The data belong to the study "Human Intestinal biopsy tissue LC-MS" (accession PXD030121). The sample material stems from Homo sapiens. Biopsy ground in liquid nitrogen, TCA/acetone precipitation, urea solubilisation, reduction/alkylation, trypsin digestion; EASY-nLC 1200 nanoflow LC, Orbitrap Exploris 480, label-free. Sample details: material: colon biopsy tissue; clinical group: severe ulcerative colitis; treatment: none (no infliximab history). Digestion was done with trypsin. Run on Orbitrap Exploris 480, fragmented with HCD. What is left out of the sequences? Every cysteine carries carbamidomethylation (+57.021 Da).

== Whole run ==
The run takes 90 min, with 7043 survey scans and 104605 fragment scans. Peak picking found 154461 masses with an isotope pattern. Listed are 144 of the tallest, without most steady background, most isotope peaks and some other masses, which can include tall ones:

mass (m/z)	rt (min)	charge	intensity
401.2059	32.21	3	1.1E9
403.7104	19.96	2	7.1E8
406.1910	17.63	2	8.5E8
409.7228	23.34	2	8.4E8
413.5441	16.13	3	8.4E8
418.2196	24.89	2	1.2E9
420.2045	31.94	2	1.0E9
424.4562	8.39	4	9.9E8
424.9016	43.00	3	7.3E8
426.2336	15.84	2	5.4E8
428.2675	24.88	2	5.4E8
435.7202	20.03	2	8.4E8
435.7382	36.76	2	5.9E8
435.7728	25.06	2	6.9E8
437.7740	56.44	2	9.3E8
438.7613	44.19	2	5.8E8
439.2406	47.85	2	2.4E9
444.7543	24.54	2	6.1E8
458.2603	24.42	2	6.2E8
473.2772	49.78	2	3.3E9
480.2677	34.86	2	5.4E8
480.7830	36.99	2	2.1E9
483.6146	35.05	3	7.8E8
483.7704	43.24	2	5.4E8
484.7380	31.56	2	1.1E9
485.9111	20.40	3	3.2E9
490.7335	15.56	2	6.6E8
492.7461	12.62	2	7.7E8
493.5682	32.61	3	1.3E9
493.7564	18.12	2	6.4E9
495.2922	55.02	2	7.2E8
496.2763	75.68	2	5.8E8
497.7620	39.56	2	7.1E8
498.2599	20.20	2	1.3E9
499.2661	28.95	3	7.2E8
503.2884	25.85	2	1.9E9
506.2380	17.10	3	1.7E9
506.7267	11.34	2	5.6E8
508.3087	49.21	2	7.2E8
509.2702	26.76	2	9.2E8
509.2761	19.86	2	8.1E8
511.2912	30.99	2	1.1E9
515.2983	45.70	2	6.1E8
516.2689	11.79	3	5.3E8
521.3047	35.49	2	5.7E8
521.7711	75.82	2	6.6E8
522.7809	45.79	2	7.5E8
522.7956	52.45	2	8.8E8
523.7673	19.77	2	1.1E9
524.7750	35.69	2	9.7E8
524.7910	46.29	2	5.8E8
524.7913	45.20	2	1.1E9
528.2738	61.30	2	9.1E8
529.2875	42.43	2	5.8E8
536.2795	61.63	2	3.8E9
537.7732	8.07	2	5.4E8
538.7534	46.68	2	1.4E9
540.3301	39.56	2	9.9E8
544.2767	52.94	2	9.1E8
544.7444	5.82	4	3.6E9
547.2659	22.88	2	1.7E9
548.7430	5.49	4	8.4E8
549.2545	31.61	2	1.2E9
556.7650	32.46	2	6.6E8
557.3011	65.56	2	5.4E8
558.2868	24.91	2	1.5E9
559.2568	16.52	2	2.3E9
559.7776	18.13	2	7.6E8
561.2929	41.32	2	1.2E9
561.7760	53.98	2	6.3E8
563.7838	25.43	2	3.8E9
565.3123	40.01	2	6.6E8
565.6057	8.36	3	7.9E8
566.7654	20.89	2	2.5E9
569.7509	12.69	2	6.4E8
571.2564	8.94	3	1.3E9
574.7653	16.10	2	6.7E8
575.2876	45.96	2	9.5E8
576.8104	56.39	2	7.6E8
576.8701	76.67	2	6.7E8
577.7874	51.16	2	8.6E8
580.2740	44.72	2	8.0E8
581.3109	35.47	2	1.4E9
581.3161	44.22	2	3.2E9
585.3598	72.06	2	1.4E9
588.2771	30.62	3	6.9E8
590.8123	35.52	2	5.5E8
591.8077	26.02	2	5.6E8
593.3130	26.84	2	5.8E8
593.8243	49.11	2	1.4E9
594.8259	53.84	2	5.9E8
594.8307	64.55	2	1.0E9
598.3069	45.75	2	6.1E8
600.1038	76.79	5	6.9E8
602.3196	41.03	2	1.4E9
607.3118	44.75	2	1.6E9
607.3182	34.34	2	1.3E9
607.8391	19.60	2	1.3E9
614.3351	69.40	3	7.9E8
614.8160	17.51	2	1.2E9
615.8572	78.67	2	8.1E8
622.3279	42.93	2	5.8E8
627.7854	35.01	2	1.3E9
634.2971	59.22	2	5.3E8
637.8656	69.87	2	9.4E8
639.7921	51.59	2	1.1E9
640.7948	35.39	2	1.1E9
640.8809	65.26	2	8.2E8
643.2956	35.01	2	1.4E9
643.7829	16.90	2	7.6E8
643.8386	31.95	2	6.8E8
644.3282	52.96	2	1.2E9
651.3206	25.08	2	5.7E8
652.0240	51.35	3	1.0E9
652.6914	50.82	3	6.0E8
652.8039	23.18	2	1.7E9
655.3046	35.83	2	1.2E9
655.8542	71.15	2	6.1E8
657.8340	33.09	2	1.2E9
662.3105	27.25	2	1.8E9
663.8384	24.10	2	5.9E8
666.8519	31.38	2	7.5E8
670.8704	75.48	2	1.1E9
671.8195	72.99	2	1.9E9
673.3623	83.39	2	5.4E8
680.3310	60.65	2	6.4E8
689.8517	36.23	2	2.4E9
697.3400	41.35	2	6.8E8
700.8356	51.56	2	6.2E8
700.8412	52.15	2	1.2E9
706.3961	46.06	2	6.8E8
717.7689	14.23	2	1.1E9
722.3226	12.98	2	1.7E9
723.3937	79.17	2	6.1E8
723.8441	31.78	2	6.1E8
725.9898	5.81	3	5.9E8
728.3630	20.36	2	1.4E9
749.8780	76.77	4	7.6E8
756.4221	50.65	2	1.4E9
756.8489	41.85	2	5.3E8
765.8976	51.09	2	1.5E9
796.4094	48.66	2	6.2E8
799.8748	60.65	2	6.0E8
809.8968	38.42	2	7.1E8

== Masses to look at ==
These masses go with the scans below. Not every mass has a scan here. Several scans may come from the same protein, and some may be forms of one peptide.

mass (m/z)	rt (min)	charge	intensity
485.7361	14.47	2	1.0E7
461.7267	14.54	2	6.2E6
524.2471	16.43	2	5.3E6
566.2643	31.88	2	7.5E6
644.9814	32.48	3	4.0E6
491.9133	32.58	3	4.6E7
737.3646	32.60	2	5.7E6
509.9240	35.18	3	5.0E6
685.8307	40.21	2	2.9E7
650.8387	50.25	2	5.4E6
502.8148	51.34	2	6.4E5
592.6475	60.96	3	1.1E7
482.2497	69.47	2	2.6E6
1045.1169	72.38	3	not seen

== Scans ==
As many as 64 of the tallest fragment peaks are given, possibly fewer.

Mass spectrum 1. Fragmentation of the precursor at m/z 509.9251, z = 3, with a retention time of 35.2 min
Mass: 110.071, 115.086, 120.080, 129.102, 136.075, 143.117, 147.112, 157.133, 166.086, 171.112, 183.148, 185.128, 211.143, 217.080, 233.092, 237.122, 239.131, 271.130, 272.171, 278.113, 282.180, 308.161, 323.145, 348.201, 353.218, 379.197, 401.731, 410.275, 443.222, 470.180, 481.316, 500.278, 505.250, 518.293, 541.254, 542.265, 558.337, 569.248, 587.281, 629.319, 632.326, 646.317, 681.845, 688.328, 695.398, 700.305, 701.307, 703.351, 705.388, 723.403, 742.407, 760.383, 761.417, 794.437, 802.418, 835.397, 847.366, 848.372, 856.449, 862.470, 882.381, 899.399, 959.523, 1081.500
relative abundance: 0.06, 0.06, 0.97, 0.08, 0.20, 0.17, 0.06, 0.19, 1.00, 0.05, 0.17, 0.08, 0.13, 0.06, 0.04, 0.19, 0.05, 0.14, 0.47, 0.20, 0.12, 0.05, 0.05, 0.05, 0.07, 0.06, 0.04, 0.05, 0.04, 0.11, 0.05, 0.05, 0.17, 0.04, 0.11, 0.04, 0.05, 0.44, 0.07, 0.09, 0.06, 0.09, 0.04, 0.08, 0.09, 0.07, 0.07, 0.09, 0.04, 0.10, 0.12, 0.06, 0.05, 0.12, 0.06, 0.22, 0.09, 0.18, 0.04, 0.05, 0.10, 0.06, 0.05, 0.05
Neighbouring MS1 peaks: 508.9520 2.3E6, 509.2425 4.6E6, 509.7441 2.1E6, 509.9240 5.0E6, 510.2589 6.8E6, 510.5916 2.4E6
Ion assignments:
166.086 y1
237.122 y2
308.161 y3
518.293 y5
761.417 y7
862.470 y8
959.523 y9
323.145 b4
470.180 b5
569.248 b6
882.381 b9
646.317 b13(2+)
681.845 b14(2+)
505.250 b6-CH4SO
703.351 b8-CH4SO
541.254 a6
157.133 internal LA-CO
183.148 internal PL-CO
185.128 internal LA
211.143 internal PL
217.080 internal TD
282.180 internal PLA
353.218 internal PLAA
410.275 internal KPLA
110.071 imm. H
120.080 imm. F
Leading candidate: GAGHM[Oxidation]VPTDKPLAAF (99%)
Protein: Lysosomal protective protein (CTSA, P10619)

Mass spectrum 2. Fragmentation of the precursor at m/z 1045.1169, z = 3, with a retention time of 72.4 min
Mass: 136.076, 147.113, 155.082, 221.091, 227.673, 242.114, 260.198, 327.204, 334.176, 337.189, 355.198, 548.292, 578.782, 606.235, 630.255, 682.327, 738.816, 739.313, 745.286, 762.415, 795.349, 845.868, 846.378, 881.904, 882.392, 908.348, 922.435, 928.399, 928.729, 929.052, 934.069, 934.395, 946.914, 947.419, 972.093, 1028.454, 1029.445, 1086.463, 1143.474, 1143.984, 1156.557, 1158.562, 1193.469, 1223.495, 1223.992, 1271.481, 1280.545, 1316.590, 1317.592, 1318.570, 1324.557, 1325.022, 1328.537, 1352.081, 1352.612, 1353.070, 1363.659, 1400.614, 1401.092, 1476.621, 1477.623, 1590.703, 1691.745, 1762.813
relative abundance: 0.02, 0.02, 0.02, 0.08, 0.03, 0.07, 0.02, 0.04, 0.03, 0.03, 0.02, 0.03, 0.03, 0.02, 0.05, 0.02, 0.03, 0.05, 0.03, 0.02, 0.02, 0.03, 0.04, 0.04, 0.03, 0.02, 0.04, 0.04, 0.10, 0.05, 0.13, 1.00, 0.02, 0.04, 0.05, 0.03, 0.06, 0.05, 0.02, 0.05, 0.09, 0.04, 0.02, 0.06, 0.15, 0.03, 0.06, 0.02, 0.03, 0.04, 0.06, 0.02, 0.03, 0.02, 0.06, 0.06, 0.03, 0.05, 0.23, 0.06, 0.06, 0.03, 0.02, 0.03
Ion assignments:
147.113 y1
260.198 y2
548.292 y4
762.415 y6
922.435 y7
1156.557 y9
578.782 y9(2+)
1316.590 y10
1476.621 y11
738.816 y11(2+)
795.349 y12(2+)
845.868 y13(2+)
946.914 y15(2+)
1028.454 y16(2+)
1143.474 y18(2+)
1223.495 y19(2+)
1352.081 y22(2+)
1400.614 y23(2+)
221.091 b2
334.176 b3
136.076 imm. Y
739.313 y11(2+) isotope
947.419 y15(2+) isotope
1143.984 y18(2+) isotope
1223.992 y19(2+) isotope
1317.592 y10 isotope
1477.623 y11 isotope
Leading candidate: YGIPGSICDDYMATLCCPHCTLCQIK (99%)
Protein: Placenta-specific gene 8 protein (PLAC8, Q9NZF1)

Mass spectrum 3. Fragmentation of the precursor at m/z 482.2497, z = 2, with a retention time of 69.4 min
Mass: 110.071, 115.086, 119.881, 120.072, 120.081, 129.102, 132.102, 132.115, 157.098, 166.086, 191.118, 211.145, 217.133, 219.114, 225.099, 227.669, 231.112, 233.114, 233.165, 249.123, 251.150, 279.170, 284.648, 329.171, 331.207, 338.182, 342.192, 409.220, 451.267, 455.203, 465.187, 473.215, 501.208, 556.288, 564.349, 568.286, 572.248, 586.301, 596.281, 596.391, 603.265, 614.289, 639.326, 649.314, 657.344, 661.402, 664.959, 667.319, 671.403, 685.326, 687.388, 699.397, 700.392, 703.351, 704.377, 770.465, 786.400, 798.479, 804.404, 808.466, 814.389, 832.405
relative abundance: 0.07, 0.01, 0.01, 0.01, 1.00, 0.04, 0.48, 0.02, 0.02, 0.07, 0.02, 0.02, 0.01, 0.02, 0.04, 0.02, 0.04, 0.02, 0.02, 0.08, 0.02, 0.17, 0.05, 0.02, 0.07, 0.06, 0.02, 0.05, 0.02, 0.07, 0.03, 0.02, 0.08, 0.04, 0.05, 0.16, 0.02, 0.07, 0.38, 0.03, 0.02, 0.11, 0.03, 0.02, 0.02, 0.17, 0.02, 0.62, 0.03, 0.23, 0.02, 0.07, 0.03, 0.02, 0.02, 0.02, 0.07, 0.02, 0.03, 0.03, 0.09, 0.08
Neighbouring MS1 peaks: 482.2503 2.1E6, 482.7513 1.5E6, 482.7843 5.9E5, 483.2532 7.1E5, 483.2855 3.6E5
Ion assignments:
132.102 y1
279.170 y2
687.388 y6
501.208 b4
614.289 b5
685.326 b6
832.405 b7
596.281 b5-H2O
667.319 b6-H2O
814.389 b7-H2O
249.123 a2
473.215 a4
586.301 a5
804.404 a7
191.118 internal AF-CO
219.114 internal AF
225.099 internal SH
251.150 internal HI
338.182 internal SHI
409.220 internal SHIA
110.071 imm. H
120.081 imm. F
Leading candidate: EFSHIAFL (95%)
Protein: Lysosomal protective protein (CTSA, P10619)

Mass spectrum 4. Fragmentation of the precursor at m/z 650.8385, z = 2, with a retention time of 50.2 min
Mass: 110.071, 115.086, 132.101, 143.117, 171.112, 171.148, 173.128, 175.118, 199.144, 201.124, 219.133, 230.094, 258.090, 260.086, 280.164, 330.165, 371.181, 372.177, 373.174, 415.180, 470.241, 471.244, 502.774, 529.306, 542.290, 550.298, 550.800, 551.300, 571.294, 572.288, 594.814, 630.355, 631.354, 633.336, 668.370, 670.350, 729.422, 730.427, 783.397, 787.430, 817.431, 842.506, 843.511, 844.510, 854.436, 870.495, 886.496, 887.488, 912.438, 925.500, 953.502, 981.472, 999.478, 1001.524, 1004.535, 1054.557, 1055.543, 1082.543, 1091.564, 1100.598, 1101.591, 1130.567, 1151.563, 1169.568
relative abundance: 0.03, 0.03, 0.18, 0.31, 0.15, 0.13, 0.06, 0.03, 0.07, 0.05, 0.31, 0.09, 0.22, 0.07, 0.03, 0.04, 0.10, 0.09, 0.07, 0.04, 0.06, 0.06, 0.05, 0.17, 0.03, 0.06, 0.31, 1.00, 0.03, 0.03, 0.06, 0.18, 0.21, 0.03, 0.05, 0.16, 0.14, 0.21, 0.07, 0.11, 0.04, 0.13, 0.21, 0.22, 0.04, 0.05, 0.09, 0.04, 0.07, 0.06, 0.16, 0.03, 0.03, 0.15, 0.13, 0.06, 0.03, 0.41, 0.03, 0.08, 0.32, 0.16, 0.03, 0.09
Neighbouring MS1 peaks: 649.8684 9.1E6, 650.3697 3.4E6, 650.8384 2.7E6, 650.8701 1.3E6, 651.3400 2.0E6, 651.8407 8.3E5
Ion assignments:
132.101 y1
219.133 y2
787.430 y7
886.496 y8
1001.524 y9
1130.567 y10
171.112 b2
415.180 b4
670.350 b6
854.436 b8
953.502 b9
1082.543 b10
1169.568 b11
201.124 y2-H2O
330.165 y3-H2O
1151.563 b11-H2O
143.117 a2
Leading candidate: GLEDVRPSVESL (99%)
Protein: Paxillin (PXN, P49023)

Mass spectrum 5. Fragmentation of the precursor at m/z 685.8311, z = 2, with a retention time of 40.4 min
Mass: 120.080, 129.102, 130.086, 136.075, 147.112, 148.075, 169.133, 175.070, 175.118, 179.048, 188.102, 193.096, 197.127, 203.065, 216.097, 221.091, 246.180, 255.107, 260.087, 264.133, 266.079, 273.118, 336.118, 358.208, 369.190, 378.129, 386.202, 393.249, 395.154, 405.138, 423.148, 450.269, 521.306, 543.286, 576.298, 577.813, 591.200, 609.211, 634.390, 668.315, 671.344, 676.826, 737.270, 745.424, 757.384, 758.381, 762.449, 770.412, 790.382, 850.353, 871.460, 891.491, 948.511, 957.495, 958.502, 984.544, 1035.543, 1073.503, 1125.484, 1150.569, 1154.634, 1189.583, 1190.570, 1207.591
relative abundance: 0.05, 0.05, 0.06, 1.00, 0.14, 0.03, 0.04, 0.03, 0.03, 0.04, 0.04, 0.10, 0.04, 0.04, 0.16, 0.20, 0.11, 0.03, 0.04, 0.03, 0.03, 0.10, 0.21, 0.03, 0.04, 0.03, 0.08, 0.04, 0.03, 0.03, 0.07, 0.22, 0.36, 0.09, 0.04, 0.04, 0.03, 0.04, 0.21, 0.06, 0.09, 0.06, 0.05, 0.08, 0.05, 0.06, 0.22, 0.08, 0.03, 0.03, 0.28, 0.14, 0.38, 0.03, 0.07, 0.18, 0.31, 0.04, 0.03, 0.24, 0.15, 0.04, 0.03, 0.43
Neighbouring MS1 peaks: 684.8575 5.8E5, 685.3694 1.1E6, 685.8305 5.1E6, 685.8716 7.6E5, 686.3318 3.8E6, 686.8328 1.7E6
Ion assignments:
147.112 y1
246.180 y2
393.249 y3
450.269 y4
521.306 y5
634.390 y6
762.449 y7
891.491 y8
948.511 y9
1035.543 y10
1150.569 y11
1207.591 y12
221.091 b2
336.118 b3
423.148 b4
609.211 b6
737.270 b7
850.353 b8
1125.484 b11
129.102 y1-H2O
130.086 y1-NH3
745.424 y7-NH3
1189.583 y12-H2O
1190.570 y12-NH3
405.138 b4-H2O
591.200 b6-H2O
193.096 a2
395.154 a4
676.826 precursor-H2O(2+)
175.070 internal DS-CO
203.065 internal DS
260.087 internal GDS
120.080 imm. F
136.075 imm. Y
Leading candidate: YGDSGEQIAGFVK (99%)
Protein: Lysosomal protective protein (CTSA, P10619)

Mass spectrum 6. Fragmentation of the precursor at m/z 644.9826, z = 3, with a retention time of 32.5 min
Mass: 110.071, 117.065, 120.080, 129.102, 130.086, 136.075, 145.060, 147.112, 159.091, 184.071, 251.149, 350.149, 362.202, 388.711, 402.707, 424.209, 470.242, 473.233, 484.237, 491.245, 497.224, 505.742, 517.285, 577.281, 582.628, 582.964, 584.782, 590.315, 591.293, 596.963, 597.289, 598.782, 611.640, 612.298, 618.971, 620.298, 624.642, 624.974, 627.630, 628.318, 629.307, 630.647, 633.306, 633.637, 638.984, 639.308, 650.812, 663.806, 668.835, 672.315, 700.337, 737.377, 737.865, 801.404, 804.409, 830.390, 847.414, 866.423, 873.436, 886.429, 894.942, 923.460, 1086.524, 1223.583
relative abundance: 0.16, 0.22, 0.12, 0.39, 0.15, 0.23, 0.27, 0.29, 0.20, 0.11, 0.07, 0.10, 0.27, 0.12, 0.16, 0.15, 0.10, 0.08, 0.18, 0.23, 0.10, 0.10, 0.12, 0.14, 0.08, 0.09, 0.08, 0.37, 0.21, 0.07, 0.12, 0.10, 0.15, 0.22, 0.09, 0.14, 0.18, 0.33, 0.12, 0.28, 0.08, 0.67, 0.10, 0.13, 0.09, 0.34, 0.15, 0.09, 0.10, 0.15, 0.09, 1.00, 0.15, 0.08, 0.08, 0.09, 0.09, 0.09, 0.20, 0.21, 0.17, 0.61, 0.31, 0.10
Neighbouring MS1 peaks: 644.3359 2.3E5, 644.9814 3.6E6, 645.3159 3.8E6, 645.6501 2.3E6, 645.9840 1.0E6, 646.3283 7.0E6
Ion assignments:
147.112 y1
362.202 y3
491.245 y4
590.315 y5
737.377 y6
923.460 y7
1086.524 y8
1223.583 y9
612.298 y9(2+)
668.835 y10(2+)
866.423 y13(2+)
894.942 y14(2+)
596.963 y14(3+)
145.060 b2
847.414 b8
424.209 b8(2+)
505.742 b9(2+)
598.782 b10(2+)
672.315 b11(2+)
129.102 y1-H2O
130.086 y1-NH3
473.233 y4-H2O
886.429 y14-NH3(2+)
184.071 b3-H2O
830.390 b8-NH3
497.224 b9-NH3(2+)
663.806 b11-NH3(2+)
117.065 a2
638.984 precursor-H2O(3+)
639.308 precursor-NH3(3+)
251.149 internal HL
350.149 internal YW
110.071 imm. H
120.080 imm. F
136.075 imm. Y
159.091 imm. W
Leading candidate: GSGSK[Carbamyl]HLHYWFVESQK (85%)
Protein: Lysosomal protective protein (CTSA, P10619)

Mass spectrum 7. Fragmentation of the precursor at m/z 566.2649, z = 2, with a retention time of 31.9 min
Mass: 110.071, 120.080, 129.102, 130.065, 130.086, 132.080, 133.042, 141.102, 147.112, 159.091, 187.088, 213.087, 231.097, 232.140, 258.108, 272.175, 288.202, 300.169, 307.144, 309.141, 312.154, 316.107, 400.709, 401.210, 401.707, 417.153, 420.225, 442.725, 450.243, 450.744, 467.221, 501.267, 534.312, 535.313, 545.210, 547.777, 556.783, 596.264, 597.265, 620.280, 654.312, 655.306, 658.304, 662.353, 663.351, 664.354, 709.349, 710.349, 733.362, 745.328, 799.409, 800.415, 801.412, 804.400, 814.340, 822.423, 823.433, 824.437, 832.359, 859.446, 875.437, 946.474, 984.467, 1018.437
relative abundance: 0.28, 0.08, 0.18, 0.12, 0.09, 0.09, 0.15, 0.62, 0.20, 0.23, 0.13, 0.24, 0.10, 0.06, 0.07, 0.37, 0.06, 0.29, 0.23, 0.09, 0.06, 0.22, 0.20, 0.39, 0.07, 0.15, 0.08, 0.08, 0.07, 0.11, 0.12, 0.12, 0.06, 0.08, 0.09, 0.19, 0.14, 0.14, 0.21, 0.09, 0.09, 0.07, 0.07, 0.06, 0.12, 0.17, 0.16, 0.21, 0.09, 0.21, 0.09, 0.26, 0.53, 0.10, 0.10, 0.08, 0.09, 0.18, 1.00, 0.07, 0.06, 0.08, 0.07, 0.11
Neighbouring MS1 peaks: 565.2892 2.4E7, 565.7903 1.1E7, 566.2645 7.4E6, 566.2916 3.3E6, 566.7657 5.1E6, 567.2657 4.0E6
Ion assignments:
316.107 y2
417.153 y3
545.210 y4
745.328 y6
832.359 y7
1018.437 y8
300.169 b2
814.340 y7-H2O
272.175 a2
110.071 imm. H
133.042 imm. C(cam)
159.091 imm. W
Leading candidate: LWSSLQTHC (99%)
Protein: Lysosomal protective protein (CTSA, P10619)

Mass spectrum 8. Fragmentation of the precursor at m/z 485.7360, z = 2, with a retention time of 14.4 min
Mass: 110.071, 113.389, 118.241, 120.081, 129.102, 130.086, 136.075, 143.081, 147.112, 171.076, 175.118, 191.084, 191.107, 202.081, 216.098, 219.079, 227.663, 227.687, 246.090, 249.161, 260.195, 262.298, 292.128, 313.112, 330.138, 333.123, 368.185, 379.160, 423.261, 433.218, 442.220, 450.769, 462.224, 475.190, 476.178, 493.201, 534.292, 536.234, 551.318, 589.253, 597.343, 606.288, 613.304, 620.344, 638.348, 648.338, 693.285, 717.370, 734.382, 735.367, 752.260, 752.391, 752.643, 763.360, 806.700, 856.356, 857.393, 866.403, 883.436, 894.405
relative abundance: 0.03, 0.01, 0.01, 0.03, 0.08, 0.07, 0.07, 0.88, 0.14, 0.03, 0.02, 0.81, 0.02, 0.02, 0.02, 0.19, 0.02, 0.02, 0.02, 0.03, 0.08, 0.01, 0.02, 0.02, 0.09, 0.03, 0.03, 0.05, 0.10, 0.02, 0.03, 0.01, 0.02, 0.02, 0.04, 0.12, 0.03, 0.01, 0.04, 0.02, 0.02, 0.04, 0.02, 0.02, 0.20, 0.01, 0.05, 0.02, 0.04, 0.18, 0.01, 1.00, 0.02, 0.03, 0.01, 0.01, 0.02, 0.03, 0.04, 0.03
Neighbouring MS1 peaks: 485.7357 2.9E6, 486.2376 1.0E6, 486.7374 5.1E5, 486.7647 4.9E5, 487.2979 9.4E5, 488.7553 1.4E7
Ion assignments:
147.112 y1
260.195 y2
423.261 y3
551.318 y4
638.348 y5
752.391 y6
883.436 y7
442.220 y7(2+)
219.079 b2
333.123 b3
129.102 y1-H2O
130.086 y1-NH3
534.292 y4-NH3
620.344 y5-H2O
734.382 y6-H2O
735.367 y6-NH3
368.185 y6-NH3(2+)
866.403 y7-NH3
433.218 y7-H2O(2+)
191.084 a2
202.081 internal NS
216.098 internal SQ
246.090 internal MN
292.128 internal QY
330.138 internal NSQ
379.160 internal SQY
493.201 internal NSQY
136.075 imm. Y
Leading candidate: SMNSQYLK (99%)
Protein: Lysosomal protective protein (CTSA, P10619)

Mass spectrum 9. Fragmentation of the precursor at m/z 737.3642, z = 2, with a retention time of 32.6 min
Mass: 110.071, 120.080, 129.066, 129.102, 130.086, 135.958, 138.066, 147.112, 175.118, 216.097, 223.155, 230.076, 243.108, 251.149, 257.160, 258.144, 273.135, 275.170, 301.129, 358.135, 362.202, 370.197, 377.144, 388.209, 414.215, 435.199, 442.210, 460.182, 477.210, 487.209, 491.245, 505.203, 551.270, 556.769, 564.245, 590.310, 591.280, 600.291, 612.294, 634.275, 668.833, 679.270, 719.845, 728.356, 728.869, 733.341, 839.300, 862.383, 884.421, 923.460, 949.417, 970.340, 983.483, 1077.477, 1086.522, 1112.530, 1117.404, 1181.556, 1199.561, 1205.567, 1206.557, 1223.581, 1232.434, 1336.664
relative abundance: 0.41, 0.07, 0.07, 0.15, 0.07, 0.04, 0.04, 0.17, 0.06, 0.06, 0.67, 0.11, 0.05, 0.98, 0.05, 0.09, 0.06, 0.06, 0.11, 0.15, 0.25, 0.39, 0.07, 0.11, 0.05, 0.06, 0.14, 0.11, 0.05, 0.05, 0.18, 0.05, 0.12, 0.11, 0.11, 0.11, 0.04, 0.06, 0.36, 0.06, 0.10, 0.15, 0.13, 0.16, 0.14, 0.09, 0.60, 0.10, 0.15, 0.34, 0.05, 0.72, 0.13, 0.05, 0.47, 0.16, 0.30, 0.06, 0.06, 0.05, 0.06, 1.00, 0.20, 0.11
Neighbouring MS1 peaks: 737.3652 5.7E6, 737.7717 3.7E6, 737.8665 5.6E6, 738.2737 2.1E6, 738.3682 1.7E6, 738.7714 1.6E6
Relative to scan 6, this peptide measures about 459.21 Da lighter. The peaks in common include scan 6's y3, y4, y5, y7, y8, y9, y9(2+) and y10(2+). Moved by the same mass: scan 6's b8 to 388.209 (b3 here).
Ion assignments:
147.112 y1
275.170 y2
362.202 y3
491.245 y4
590.310 y5
923.460 y7
1086.522 y8
1223.581 y9
612.294 y9(2+)
1336.664 y10
668.833 y10(2+)
251.149 b2
388.209 b3
551.270 b4
884.421 b6
983.483 b7
1112.530 b8
556.769 b8(2+)
1199.561 b9
129.102 y1-H2O
130.086 y1-NH3
257.160 y2-H2O
258.144 y2-NH3
1205.567 y9-H2O
1206.557 y9-NH3
370.197 b3-H2O
1181.556 b9-H2O
591.280 b9-H2O(2+)
223.155 a2
728.356 precursor-H2O(2+)
216.097 internal SQ
273.135 internal HY-CO
301.129 internal HY
414.215 internal LHY
487.209 internal HYW
600.291 internal LHYW
634.275 internal HYWF
110.071 imm. H
120.080 imm. F
Leading candidate: HLHYWFVESQK (99%)
Protein: Lysosomal protective protein (CTSA, P10619)
Probable second peptide in the scan: GANDFMCDEMER (2+, m/z 737.77): b2 129.066, y1 175.118, b3 243.108, b4 358.135, y3 435.199, b5 505.203, y4 564.245, y5 679.270, y6 839.300, y7 970.340, y8 1117.404, y9 1232.434

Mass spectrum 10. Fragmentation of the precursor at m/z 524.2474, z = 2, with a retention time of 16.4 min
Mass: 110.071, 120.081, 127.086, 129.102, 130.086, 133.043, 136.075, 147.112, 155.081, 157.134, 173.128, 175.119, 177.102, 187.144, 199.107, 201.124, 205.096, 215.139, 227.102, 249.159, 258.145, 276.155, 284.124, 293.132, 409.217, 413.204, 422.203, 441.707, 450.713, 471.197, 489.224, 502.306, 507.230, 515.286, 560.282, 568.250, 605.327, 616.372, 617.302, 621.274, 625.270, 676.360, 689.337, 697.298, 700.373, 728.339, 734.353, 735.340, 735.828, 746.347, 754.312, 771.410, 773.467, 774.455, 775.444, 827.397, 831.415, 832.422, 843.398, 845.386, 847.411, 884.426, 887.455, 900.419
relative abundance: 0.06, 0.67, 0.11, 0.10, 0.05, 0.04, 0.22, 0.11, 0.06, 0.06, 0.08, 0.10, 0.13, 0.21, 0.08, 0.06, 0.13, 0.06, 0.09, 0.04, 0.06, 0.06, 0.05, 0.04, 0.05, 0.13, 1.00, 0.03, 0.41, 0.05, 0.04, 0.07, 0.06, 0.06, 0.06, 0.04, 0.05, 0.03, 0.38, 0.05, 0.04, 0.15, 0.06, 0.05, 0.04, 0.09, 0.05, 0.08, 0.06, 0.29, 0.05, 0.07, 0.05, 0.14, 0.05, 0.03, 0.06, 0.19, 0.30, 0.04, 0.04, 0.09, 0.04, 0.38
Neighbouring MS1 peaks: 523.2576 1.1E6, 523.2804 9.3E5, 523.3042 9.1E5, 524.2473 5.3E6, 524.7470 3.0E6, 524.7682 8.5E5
Ion assignments:
147.112 y1
276.155 y2
560.282 y4
617.302 y5
746.347 y6
843.398 y7
422.203 y7(2+)
900.419 y8
450.713 y8(2+)
205.096 b2
129.102 y1-H2O
130.086 y1-NH3
258.145 y2-H2O
728.339 y6-H2O
441.707 y8-H2O(2+)
177.102 a2
127.086 internal GP-CO
155.081 internal GP
199.107 internal PE-CO
227.102 internal PE
284.124 internal GPE
471.197 internal EGFH
568.250 internal PEGFH
697.298 internal PEGFHE
110.071 imm. H
120.081 imm. F
Leading candidate: FGPEGFHEK (99%)
Protein: Paxillin (PXN, P49023)

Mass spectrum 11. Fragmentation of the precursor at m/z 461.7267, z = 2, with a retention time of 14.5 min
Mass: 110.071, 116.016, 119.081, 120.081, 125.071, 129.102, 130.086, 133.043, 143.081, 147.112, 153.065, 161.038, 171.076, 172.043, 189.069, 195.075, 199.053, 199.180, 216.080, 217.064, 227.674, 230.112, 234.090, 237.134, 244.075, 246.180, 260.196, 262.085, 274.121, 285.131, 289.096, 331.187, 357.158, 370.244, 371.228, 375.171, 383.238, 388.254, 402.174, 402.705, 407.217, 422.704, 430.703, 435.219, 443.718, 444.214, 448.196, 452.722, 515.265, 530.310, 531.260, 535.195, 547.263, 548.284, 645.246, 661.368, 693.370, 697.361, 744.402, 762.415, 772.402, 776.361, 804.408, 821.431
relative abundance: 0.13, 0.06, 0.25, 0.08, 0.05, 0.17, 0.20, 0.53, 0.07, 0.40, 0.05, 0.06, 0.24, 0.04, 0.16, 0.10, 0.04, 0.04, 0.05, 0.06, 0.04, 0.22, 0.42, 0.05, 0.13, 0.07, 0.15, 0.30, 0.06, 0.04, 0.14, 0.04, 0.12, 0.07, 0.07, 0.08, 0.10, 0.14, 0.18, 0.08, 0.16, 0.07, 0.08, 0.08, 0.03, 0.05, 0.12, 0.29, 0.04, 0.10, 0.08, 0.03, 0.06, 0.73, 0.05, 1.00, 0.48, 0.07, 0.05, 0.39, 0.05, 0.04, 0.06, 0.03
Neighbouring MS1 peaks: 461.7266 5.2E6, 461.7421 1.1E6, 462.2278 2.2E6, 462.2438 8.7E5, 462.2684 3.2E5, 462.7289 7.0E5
Compared with scan 2, this peptide measures about 2210.89 Da lighter. Shared peaks include scan 2's y1, y2, y4 and y6.
Ion assignments:
147.112 y1
260.196 y2
388.254 y3
548.284 y4
661.368 y5
331.187 y5(2+)
762.415 y6
262.085 b2
375.171 b3
535.195 b4
129.102 y1-H2O
130.086 y1-NH3
370.244 y3-H2O
371.228 y3-NH3
531.260 y4-NH3
744.402 y6-H2O
244.075 b2-H2O
357.158 b3-H2O
645.246 b5-H2O
133.043 a1
234.090 a2
452.722 precursor-H2O(2+)
274.121 internal LC
289.096 internal CQ
515.265 internal LCQI
Leading candidate: CTLCQIK (99%)
Protein: Placenta-specific gene 8 protein (PLAC8, Q9NZF1)

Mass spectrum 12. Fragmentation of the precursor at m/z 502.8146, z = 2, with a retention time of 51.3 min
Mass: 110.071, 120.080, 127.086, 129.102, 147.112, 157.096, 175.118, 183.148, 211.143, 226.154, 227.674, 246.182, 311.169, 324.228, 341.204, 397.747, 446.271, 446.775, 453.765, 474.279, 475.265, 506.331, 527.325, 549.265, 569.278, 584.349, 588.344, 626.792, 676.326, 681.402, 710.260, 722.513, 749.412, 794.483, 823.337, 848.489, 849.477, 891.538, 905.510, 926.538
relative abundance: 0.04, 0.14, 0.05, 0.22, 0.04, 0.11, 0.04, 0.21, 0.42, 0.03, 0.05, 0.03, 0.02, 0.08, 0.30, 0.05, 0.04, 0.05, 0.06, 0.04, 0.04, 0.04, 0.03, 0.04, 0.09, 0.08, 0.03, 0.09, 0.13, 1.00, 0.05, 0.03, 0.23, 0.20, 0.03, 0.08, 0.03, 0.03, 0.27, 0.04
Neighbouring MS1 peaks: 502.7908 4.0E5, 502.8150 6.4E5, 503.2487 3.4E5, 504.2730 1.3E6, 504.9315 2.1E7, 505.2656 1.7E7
Ion assignments:
175.118 y1
584.349 y5
681.402 y6
341.204 y6(2+)
794.483 y7
397.747 y7(2+)
891.538 y8
446.271 y8(2+)
211.143 b2
324.228 b3
183.148 a2
Leading candidate: LPLPPAIQR (99%)
Protein: Ankyrin repeat and SOCS box protein 15 (ASB15, Q8WXK1)

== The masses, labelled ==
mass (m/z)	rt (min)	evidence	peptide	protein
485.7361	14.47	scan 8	SMNSQYLK	CTSA
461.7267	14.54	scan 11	CTLCQIK	PLAC8
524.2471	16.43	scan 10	FGPEGFHEK	PXN
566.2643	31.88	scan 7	LWSSLQTHC	CTSA
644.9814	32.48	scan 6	GSGSK[Carbamyl]HLHYWFVESQK	CTSA
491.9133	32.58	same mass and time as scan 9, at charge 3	HLHYWFVESQK	CTSA
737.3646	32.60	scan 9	HLHYWFVESQK	CTSA
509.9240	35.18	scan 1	GAGHM[Oxidation]VPTDKPLAAF	CTSA
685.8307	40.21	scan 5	YGDSGEQIAGFVK	CTSA
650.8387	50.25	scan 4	GLEDVRPSVESL	PXN
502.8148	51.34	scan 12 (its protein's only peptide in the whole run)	LPLPPAIQR	ASB15 (rests on one peptide)
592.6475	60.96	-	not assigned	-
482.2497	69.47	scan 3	EFSHIAFL	CTSA
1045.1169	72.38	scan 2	YGIPGSICDDYMATLCCPHCTLCQIK	PLAC8

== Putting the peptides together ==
- Scans 1, 3, 5, 6, 7, 8 and 9: 7 peptides of Lysosomal protective protein (CTSA, P10619). These scans cover residues 56-71, 232-240, 376-383, 430-450 and 454-468 of its 480 residues.
- Scans 2 and 11: 2 peptides of Placenta-specific gene 8 protein (PLAC8, Q9NZF1). These scans cover residues 78-103 of its 115 residues.
- Scans 4 and 10: 2 peptides of Paxillin (PXN, P49023). These scans cover residues 209-220 and 450-458 of its 591 residues.